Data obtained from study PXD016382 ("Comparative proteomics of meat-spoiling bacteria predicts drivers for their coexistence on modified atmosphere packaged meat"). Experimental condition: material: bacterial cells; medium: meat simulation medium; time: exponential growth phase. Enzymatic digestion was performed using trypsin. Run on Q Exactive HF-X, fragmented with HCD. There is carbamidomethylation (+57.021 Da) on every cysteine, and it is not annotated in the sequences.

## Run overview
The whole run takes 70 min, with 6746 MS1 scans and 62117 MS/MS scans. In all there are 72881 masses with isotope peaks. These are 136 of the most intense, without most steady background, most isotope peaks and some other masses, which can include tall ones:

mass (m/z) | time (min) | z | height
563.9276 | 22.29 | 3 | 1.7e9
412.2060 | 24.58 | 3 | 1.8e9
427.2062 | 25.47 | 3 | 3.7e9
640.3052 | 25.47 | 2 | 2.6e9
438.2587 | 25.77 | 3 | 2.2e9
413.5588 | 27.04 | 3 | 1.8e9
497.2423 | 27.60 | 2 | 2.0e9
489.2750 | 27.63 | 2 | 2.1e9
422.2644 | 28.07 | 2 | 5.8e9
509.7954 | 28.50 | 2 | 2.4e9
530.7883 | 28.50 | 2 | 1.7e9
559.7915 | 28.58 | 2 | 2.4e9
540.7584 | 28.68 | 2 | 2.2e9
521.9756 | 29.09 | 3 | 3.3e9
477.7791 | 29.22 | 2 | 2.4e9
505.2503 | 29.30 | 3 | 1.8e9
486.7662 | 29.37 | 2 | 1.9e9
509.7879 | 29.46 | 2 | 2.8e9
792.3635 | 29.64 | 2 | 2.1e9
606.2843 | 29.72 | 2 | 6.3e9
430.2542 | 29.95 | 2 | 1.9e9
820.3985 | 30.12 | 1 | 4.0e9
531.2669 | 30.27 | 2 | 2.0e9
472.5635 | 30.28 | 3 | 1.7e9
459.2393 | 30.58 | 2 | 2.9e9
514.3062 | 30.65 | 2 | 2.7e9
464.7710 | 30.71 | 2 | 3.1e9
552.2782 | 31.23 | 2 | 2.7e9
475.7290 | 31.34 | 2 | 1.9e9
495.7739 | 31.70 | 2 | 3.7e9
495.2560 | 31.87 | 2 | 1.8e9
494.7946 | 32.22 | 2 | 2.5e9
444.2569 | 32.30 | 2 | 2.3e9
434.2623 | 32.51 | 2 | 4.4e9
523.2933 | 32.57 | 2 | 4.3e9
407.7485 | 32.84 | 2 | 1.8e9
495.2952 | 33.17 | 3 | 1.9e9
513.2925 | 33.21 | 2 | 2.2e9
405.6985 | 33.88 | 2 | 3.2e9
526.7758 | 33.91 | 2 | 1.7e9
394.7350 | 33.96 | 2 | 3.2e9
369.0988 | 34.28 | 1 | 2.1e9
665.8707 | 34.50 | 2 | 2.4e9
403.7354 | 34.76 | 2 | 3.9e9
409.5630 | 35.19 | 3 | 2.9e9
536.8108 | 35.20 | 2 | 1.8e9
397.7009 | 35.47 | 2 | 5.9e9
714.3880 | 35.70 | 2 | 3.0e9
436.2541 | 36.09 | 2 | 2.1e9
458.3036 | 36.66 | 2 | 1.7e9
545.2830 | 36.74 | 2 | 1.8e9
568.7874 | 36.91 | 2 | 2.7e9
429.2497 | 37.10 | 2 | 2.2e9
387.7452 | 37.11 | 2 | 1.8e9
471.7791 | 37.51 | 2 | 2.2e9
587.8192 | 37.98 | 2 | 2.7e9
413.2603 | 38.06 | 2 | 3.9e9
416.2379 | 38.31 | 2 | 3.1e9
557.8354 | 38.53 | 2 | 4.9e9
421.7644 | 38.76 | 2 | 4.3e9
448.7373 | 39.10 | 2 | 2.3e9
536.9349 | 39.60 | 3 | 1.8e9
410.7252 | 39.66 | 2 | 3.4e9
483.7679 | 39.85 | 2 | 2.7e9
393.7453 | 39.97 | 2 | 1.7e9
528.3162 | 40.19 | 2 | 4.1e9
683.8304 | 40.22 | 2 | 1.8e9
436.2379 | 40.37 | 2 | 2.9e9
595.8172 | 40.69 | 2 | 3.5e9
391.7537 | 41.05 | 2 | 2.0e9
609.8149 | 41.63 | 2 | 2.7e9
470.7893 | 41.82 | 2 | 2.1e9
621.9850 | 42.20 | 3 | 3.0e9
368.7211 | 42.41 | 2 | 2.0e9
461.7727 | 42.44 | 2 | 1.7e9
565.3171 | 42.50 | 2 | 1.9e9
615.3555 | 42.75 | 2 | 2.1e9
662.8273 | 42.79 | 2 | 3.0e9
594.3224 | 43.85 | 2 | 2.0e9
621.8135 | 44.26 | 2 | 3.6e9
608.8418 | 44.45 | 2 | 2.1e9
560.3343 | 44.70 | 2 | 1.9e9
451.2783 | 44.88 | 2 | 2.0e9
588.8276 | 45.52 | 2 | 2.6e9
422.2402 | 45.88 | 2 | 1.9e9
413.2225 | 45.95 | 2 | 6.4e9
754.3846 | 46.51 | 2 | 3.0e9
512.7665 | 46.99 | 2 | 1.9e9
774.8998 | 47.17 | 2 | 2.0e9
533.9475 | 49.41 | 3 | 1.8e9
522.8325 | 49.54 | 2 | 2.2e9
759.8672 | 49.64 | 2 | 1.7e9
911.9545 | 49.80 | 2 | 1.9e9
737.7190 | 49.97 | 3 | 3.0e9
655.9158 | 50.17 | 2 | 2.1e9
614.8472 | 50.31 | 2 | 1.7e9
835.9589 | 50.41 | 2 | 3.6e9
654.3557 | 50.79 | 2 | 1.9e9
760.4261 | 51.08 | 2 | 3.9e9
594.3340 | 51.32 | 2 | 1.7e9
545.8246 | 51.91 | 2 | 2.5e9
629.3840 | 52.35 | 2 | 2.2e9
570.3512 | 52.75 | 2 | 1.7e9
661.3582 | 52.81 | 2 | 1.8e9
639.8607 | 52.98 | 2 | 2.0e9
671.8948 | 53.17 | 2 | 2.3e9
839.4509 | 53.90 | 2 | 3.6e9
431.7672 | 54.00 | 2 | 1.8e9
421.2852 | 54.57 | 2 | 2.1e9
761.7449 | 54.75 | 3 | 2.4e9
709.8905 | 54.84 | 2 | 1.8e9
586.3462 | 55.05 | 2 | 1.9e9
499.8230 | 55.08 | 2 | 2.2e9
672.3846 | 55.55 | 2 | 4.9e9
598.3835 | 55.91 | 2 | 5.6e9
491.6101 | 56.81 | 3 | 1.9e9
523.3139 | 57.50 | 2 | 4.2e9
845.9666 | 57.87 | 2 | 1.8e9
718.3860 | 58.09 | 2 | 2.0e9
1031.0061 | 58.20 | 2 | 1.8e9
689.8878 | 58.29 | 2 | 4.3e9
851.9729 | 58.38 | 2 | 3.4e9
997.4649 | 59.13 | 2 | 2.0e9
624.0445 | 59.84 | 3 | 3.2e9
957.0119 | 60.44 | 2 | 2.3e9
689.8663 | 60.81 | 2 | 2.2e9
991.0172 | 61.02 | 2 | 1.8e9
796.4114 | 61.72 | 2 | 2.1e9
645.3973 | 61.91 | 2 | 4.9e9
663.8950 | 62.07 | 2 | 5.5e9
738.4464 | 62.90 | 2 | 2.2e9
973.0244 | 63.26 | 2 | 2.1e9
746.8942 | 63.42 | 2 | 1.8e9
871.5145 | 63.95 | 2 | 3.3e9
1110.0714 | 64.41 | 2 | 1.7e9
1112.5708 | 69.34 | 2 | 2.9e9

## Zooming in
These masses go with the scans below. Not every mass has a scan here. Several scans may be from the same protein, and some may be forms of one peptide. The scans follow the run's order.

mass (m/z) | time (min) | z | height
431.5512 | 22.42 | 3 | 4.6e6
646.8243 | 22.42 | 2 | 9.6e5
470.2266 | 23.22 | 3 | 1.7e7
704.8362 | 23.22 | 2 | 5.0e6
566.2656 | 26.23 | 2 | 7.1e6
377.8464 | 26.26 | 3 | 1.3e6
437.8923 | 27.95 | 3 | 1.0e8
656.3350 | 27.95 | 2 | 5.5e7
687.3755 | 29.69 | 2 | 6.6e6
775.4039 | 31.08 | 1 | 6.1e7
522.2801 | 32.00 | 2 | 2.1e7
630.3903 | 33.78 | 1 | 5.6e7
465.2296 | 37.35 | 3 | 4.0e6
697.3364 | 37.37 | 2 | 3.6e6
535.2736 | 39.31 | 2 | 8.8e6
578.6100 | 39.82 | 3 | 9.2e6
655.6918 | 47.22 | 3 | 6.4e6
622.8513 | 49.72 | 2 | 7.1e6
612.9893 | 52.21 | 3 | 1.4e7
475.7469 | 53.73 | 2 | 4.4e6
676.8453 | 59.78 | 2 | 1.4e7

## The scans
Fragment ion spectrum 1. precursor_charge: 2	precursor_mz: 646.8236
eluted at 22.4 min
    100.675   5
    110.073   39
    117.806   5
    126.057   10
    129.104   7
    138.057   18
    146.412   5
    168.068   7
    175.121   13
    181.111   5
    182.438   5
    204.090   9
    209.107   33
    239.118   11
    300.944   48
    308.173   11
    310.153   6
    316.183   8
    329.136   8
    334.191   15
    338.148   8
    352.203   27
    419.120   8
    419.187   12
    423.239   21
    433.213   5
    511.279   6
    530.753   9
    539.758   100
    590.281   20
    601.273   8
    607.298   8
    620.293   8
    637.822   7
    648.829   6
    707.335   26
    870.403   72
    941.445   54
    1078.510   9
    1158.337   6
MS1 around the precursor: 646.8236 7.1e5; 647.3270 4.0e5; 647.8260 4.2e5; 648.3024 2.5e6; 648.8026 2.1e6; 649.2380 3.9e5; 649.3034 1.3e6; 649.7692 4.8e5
Fragment assignments: 539.758: y9^2+, 870.403: y7, 941.445: y8, 110.073: H immonium, 209.107: internal HA, 352.203: b3, 707.335: y6, 423.239: b4, 590.281: y10^2+, 334.191: b3-18, 175.121: y1, 239.118: internal TH, 1078.510: y9, 530.753: y9-18^2+, 637.822: prec-18^2+, 310.153: internal THA, 181.111: internal HA-28
Best hit: LTHAYSSTQER (very high)

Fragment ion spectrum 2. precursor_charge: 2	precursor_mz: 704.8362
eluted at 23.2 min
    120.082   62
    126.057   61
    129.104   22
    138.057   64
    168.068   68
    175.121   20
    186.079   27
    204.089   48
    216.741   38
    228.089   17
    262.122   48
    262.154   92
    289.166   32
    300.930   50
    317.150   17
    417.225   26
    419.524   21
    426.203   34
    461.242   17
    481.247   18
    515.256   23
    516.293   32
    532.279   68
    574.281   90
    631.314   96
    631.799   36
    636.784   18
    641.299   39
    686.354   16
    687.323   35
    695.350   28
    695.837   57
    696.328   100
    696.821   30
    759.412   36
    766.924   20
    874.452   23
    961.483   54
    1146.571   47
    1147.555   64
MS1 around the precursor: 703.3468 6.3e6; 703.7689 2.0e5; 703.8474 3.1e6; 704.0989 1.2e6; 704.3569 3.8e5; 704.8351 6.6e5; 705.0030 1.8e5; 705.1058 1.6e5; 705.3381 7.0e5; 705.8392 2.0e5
Fragment assignments: 696.328: prec-17^2+, 631.314: y5, 574.281: y10^2+, 1147.555: y10, 120.082: F immonium, 695.837: prec-18^2+, 961.483: y8, 262.122: b2, 759.412: y6, 289.166: y2, 516.293: y4, 417.225: y3, 874.452: y7, 175.121: y1, 481.247: y8^2+
Best hit: FNGESDKDVQNR (very high)

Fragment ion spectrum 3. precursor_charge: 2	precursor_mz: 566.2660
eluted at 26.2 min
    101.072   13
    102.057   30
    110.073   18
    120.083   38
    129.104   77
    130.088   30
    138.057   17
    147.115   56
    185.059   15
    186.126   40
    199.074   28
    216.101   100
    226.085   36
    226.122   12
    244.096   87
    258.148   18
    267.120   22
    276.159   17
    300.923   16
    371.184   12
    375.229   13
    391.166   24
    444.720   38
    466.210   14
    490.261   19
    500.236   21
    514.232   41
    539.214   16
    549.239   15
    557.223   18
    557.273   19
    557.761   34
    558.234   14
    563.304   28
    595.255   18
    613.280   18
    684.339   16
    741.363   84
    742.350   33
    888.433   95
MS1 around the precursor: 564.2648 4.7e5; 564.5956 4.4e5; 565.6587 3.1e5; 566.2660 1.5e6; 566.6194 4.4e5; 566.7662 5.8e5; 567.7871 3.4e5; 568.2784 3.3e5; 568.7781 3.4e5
Fragment assignments: 216.101: a2, 888.433: y8, 244.096: b2, 741.363: y7, 129.104: y1-18, 147.115: y1, 120.083: F immonium, 444.720: y8^2+, 226.085: b2-18, 130.088: y1-17, 102.057: E immonium, 391.166: b3, 500.236: y9-18^2+, 490.261: y4, 258.148: y2-18, 110.073: H immonium, 276.159: y2, 684.339: y6, 375.229: y3, 371.184: y7^2+
Best hit: NEFGGHDVEK (very high)

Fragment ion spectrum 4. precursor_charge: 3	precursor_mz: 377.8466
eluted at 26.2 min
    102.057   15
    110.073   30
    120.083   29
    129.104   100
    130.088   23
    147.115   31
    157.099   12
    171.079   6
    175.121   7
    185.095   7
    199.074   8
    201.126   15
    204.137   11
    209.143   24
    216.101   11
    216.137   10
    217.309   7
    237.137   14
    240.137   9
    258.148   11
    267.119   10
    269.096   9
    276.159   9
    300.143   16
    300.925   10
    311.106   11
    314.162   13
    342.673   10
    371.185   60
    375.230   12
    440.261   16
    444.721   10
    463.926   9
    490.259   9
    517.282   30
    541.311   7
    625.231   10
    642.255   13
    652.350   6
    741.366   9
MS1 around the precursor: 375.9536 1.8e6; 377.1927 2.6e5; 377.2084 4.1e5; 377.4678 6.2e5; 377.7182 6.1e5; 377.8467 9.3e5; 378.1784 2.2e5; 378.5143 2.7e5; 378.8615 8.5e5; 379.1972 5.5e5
The same neutral mass as scan 3, in a different charge state and at about the same time. Shared peaks include that scan's y1, y2, y3, y4, y7, y7^2+ and y8^2+.
Fragment assignments: 129.104: y1-18, 371.185: y7^2+, 147.115: y1, 110.073: H immonium, 120.083: F immonium, 130.088: y1-17, 102.057: E immonium, 314.162: y5^2+, 375.230: y3, 258.148: y2-18, 216.101: a2, 342.673: y6^2+, 444.721: y8^2+, 490.259: y4, 741.366: y7, 276.159: y2
Best hit: NEFGGHDVEK (very high)

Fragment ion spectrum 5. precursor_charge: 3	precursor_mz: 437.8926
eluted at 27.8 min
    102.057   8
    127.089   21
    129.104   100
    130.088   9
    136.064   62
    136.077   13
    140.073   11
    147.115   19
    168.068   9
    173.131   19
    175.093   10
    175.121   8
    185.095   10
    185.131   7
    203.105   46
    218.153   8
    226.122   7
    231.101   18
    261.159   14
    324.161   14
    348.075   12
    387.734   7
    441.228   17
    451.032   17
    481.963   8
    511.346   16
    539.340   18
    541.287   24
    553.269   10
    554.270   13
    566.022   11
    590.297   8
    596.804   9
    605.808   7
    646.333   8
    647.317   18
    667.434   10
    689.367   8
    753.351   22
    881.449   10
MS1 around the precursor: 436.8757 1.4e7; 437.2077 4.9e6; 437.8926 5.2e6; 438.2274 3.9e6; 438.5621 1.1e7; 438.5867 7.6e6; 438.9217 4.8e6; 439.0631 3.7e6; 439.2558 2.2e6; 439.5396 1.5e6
Fragment assignments: 129.104: y1-18, 203.105: a2, 541.287: y9^2+, 753.351: y6, 147.115: y1, 231.101: b2, 441.228: y7^2+, 261.159: y2, 136.077: Y immonium, 553.269: y4, 881.449: y7, 130.088: y1-17, 596.804: y10-18^2+, 102.057: E immonium, 605.808: y10^2+
Best hit: TESLKAEYENK (very high)

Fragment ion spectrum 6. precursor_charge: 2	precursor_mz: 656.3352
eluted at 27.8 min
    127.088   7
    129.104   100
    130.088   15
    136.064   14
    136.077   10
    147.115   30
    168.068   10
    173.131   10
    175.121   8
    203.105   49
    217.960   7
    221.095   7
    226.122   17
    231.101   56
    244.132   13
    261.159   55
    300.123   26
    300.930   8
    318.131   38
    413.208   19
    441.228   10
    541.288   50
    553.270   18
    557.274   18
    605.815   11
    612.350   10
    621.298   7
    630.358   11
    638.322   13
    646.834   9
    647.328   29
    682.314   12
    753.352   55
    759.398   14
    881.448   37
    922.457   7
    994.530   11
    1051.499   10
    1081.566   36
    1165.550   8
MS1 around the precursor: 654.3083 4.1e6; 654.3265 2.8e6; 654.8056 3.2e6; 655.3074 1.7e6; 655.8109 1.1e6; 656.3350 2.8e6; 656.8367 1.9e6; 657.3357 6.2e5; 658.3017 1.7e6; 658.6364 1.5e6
Same neutral mass as scan 5, in a different charge state and at about the same time. The peaks in common include that scan's y1, y2, y4, y6, y7, y7^2+, y9^2+ and y10^2+.
Fragment assignments: 129.104: y1-18, 231.101: b2, 261.159: y2, 753.352: y6, 541.288: y9^2+, 203.105: a2, 318.131: b3, 881.448: y7, 1081.566: y9, 147.115: y1, 647.328: prec-18^2+, 300.123: b3-18, 413.208: b4-18, 553.270: y4, 130.088: y1-17, 759.398: b7, 244.132: y2-17, 682.314: y5, 630.358: b6, 994.530: y8, 605.815: y10^2+, 441.228: y7^2+, 612.350: b6-18, 1051.499: b9, 136.077: Y immonium, 1165.550: b10, 922.457: b8
Best hit: TESLKAEYENK (very high)

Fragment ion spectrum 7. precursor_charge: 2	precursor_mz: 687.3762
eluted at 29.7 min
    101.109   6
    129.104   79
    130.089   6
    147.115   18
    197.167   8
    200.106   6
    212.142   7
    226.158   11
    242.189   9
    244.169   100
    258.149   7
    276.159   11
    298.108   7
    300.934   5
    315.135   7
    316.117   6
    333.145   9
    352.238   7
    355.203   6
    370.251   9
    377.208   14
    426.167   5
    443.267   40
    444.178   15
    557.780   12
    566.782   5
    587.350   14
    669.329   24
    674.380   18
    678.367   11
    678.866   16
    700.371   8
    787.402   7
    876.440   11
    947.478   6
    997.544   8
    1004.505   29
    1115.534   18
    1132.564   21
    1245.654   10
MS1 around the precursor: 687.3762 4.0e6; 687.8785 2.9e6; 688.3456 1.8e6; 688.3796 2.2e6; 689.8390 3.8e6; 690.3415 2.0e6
Fragment assignments: 129.104: y1-18, 1004.505: y10, 1132.564: y11, 1115.534: y11-17, 674.380: y6, 147.115: y1, 678.866: prec-17^2+, 377.208: y3, 587.350: y5, 557.780: y11-18^2+, 876.440: y8, 276.159: y2, 678.367: prec-18^2+, 1245.654: y12, 370.251: b3, 242.189: b2, 700.371: b7, 997.544: b10, 787.402: b8, 258.149: y2-18, 352.238: b3-18, 947.478: y9, 101.109: a1, 130.089: y1-17, 566.782: y11^2+
Best hit: KIQGASDSPLTEK (very high)

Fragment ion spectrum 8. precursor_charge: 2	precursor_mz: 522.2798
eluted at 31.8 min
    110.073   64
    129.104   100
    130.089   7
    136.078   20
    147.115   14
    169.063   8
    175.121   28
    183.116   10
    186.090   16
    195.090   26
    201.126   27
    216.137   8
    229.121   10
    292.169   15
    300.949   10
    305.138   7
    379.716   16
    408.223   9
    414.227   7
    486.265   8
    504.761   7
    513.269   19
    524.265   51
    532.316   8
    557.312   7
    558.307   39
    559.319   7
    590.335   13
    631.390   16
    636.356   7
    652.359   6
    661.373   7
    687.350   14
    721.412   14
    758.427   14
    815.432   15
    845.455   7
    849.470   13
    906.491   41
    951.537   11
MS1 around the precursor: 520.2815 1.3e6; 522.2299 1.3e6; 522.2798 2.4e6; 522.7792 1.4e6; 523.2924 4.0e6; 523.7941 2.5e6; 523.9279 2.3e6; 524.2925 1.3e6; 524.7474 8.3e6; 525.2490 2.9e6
Fragment assignments: 110.073: H immonium, 906.491: y8, 175.121: y1, 195.090: b2, 513.269: prec-18^2+, 721.412: y6, 849.470: y7, 305.138: b3-18
Best hit: HGQTLFNAR (very high)

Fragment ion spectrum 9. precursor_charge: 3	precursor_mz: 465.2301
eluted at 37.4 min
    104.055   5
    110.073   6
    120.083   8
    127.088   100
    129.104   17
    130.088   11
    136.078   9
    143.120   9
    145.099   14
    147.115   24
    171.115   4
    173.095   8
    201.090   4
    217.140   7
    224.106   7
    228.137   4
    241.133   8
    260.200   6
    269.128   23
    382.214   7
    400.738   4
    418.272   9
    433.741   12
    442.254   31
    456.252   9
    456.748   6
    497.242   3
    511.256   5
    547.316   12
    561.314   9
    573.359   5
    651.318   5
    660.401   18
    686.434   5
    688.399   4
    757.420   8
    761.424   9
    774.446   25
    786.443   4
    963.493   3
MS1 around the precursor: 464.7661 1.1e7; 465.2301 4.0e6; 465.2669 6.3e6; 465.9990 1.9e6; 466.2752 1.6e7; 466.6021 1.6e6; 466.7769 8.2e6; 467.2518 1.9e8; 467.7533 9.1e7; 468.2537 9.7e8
Fragment assignments: 147.115: y1, 145.099: a2, 130.088: y1-17, 173.095: b2, 104.055: M immonium, 963.493: y8
Best hit: TAEEAMEDELKK (high)

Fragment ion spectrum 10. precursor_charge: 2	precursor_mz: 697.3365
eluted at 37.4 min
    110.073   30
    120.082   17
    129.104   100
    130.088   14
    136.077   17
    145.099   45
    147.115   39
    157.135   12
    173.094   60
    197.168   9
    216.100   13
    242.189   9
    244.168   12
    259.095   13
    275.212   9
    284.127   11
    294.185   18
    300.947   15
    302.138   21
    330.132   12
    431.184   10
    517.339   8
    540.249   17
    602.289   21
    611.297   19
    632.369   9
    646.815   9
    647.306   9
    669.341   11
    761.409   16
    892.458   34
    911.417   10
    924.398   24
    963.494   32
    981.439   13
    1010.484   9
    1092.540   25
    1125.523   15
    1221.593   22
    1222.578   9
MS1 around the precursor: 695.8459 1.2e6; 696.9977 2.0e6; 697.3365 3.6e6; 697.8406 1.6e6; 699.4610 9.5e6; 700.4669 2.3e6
Same neutral mass as scan 9, in a different charge state and at about the same time. Shared peaks include scan 9's b2, y1 and y8.
Fragment assignments: 129.104: y1-18, 173.094: b2, 145.099: a2, 147.115: y1, 892.458: y7, 963.494: y8, 1092.540: y9, 1221.593: y10, 302.138: b3, 602.289: y10-18^2+, 611.297: y10^2+, 761.409: y6, 130.088: y1-17, 259.095: internal EE, 330.132: internal AEE, 284.127: b3-18, 431.184: b4, 242.189: internal LK, 646.815: y11^2+, 275.212: y2, 632.369: y5, 517.339: y4
Best hit: TAEEAMEDELKK (very high)

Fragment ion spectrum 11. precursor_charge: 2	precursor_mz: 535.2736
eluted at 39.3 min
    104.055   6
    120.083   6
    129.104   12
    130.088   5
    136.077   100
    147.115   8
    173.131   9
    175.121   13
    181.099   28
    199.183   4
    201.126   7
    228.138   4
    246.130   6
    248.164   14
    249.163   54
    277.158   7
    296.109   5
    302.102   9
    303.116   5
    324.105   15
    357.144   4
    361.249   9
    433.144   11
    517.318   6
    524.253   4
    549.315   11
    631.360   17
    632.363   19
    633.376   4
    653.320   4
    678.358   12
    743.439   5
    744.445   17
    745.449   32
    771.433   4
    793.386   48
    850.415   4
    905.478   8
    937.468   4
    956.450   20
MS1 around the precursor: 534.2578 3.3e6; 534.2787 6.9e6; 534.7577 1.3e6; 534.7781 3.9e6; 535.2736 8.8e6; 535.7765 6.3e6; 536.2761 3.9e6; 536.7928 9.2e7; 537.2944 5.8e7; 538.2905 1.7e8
Fragment assignments: 136.077: Y immonium, 249.163: a2, 793.386: y7, 956.450: y8, 248.164: y2, 129.104: y1-18, 678.358: y6, 433.144: internal DEGM, 549.315: y5, 302.102: internal DEG, 361.249: y3, 147.115: y1, 277.158: b2, 104.055: M immonium, 130.088: y1-17
Best hit: LYDEGMITK (very high)

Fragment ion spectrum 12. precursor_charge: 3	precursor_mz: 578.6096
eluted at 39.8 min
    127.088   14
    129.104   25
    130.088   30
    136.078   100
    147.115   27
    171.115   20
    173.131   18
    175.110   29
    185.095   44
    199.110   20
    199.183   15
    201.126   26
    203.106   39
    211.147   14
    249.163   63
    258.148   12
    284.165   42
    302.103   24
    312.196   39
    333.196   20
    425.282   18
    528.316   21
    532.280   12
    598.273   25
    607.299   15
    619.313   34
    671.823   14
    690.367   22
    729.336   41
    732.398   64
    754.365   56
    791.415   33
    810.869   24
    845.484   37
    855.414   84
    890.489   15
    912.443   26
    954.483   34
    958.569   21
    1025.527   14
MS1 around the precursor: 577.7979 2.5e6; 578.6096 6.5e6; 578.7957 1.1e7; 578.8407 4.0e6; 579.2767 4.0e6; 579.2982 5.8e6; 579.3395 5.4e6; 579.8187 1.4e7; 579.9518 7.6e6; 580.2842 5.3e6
Compared with scan 11, the neutral mass is about 664.27 Da heavier. The peaks in common include that scan's y1. Shifted by that mass: scan 11's y2 to 912.443 (y7 here), y3 to 1025.527 (y8 here).
Fragment assignments: 136.078: Y immonium, 249.163: a2, 729.336: y12^2+, 130.088: y1-17, 147.115: y1, 912.443: y7, 129.104: y1-18, 302.103: internal DEG, 810.869: y13^2+, 607.299: y10^2+, 671.823: y11^2+, 1025.527: y8, 258.148: y2-18
Best hit: LYDEGMITKDEYEK (very high)

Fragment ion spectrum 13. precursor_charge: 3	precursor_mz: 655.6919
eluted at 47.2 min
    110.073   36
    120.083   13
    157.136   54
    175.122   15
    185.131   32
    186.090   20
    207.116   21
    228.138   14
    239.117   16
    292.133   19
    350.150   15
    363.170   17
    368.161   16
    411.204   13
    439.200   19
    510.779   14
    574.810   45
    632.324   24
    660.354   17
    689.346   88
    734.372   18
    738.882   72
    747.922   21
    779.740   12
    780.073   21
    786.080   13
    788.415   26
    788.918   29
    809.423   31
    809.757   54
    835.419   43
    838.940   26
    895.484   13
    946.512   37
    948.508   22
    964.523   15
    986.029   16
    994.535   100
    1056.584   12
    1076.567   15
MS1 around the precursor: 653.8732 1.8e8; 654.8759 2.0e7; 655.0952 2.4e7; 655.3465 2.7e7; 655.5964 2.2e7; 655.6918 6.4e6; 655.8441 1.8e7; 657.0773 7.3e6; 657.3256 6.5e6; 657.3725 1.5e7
Fragment assignments: 110.073: H immonium, 747.922: y13^2+, 228.138: b2, 1056.584: y9
Best hit: INENPDLLTDDLSHLKK (low)

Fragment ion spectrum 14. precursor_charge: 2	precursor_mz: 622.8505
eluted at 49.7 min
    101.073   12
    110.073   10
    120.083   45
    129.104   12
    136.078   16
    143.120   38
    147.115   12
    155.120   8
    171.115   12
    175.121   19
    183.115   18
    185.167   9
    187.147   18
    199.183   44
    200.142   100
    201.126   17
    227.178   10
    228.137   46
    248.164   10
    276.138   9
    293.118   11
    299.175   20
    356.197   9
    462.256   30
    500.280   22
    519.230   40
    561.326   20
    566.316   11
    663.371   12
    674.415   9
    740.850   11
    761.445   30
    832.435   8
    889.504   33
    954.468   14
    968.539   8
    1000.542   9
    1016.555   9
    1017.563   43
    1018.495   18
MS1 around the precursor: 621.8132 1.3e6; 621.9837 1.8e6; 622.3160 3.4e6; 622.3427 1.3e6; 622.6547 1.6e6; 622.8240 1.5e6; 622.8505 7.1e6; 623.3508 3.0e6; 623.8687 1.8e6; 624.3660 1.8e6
Fragment assignments: 200.142: a2, 228.137: b2, 1017.563: y9, 889.504: y8, 462.256: y4, 761.445: y7, 500.280: y9-18^2+, 561.326: y5, 175.121: y1, 183.115: internal SL-18, 201.126: internal SL, 101.073: Q immonium, 674.415: y6, 356.197: b3, 1000.542: y9-17
Best hit: NIQQSLVGVMR (very high)

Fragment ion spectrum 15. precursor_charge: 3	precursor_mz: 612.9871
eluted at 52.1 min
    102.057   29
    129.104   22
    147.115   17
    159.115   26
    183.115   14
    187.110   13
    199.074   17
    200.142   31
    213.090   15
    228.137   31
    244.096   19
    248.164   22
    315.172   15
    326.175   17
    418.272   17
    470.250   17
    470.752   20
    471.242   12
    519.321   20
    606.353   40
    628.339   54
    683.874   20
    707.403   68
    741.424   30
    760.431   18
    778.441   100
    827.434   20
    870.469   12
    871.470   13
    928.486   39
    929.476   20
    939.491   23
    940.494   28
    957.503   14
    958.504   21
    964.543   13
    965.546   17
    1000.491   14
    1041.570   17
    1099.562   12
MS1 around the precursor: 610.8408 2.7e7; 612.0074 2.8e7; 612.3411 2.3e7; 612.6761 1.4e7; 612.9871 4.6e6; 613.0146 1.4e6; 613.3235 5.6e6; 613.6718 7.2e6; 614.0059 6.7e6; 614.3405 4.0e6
Fragment assignments: 928.486: y8, 228.137: b2, 200.142: a2, 102.057: E immonium, 129.104: y1-18, 683.874: y12^2+, 827.434: y7, 1041.570: y9, 147.115: y1
Best hit: INENPDLLTDDLSHLK (high)
Likely co-fragmented peptide: ANKAELIESVATSTGLTK [z=3] - 248.164: y2, 418.272: y4, 519.321: y5, 606.353: y6, 707.403: y7, 778.441: y8, 964.543: y10

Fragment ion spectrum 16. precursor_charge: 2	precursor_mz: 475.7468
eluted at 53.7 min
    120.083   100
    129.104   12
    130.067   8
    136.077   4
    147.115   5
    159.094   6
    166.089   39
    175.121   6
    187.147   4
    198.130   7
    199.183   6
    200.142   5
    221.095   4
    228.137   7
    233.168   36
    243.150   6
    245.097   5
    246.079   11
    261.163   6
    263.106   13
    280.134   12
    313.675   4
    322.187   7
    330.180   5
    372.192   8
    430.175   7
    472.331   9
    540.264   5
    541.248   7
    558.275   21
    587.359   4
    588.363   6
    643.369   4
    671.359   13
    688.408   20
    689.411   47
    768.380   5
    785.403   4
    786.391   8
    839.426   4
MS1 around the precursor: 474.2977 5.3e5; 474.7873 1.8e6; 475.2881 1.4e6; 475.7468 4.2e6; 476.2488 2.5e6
Fragment assignments: 120.083: F immonium, 166.089: y1, 558.275: b4, 671.359: b5, 263.106: y2-17, 280.134: y2, 372.192: b3, 541.248: b4-17, 430.175: internal NEW, 228.137: internal LN, 243.150: b2, 159.094: W immonium, 200.142: internal LN-28, 768.380: b6-17, 540.264: b4-18, 643.369: a5, 785.403: b6
Best hit: KNEWLNF (very high)

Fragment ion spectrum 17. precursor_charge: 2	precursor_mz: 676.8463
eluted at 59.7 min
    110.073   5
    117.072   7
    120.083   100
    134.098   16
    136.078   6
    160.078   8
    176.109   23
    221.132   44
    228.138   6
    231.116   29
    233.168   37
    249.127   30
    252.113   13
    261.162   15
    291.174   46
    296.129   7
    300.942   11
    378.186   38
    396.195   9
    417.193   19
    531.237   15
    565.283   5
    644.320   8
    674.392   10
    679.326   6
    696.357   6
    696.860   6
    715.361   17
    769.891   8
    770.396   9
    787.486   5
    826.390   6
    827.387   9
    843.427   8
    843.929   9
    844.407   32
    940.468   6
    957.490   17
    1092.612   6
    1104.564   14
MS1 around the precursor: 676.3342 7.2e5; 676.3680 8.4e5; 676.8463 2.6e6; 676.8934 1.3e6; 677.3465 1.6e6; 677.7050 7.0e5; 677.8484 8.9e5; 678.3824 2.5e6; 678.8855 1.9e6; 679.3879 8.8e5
Fragment assignments: 120.083: F immonium, 221.132: a2, 378.186: b3-18, 233.168: internal FI-28, 844.407: y7, 249.127: b2, 231.116: b2-18, 417.193: y3, 957.490: y8, 715.361: y6, 261.162: internal FI, 531.237: y4, 1104.564: y9, 252.113: internal NH, 827.387: y7-17, 396.195: b3, 644.320: y5, 826.390: y7-18, 940.468: y8-17, 228.138: internal IN, 110.073: H immonium
Best hit: FTFIEAINHNF (very high)

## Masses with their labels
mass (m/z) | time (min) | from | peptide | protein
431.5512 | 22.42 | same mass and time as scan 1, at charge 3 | LTHAYSSTQER | Histidine phosphatase family protein (A0AAW8R5M4)
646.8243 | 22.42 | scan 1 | LTHAYSSTQER | Histidine phosphatase family protein (A0AAW8R5M4)
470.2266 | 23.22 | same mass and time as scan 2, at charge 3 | FNGESDKDVQNR | Histidine phosphatase family protein (A0AAW8R5M4)
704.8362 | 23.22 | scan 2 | FNGESDKDVQNR | Histidine phosphatase family protein (A0AAW8R5M4)
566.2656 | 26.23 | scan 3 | NEFGGHDVEK | a variant or close relative of gnd
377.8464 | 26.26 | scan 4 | NEFGGHDVEK | a variant or close relative of gnd
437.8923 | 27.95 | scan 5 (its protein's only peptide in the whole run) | TESLKAEYENK | Lipopolysaccharide assembly protein LapA domain-containing protein (A0AAW8RBQ4) (rests on one peptide)
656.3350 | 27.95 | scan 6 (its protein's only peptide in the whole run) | TESLKAEYENK | Lipopolysaccharide assembly protein LapA domain-containing protein (A0AAW8RBQ4) (rests on one peptide)
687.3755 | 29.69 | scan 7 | KIQGASDSPLTEK | Histidine phosphatase family protein (A0AAW8R5M4)
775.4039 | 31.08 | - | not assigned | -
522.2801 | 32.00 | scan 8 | HGQTLFNAR | Histidine phosphatase family protein (A0AAW8R5M4)
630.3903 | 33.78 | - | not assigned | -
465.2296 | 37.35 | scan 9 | TAEEAMEDELKK | Rrf2 family transcriptional regulator (A0AAW8R994)
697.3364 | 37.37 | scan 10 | TAEEAMEDELKK | Rrf2 family transcriptional regulator (A0AAW8R994)
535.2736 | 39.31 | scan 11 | LYDEGMITK | SHOCT domain-containing protein (A0A7Z8G5A0)
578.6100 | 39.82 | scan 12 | LYDEGMITKDEYEK | SHOCT domain-containing protein (A0A7Z8G5A0)
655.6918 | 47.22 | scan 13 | INENPDLLTDDLSHLKK (uncertain) | SHOCT domain-containing protein (A0A7Z8G5A0), if the peptide is right
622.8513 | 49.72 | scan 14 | NIQQSLVGVMR | Rrf2 family transcriptional regulator (A0AAW8R994)
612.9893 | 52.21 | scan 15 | INENPDLLTDDLSHLK | SHOCT domain-containing protein (A0A7Z8G5A0)
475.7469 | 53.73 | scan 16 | KNEWLNF | SHOCT domain-containing protein (A0A7Z8G5A0)
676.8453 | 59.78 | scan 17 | FTFIEAINHNF | Histidine phosphatase family protein (A0AAW8R5M4)

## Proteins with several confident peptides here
- Scans 1, 2, 7, 8 and 17: 5 peptides of Histidine phosphatase family protein (MX635_00610, A0AAW8R5M4). These scans cover residues 10-18, 20-32, 51-61, 113-124 and 183-193 of its 193 residues.
- Scans 9, 10 and 14: 2 peptides of Rrf2 family transcriptional regulator (MX635_01615, A0AAW8R994). These scans cover residues 104-126 of its 146 residues.
- Scans 11, 12, 15 and 16: 4 peptides of SHOCT domain-containing protein (CKN69_05790, A0A7Z8G5A0). These scans cover residues 127-142, 144-157 and 159-165 of its 165 residues. Scan 13 may belong here too.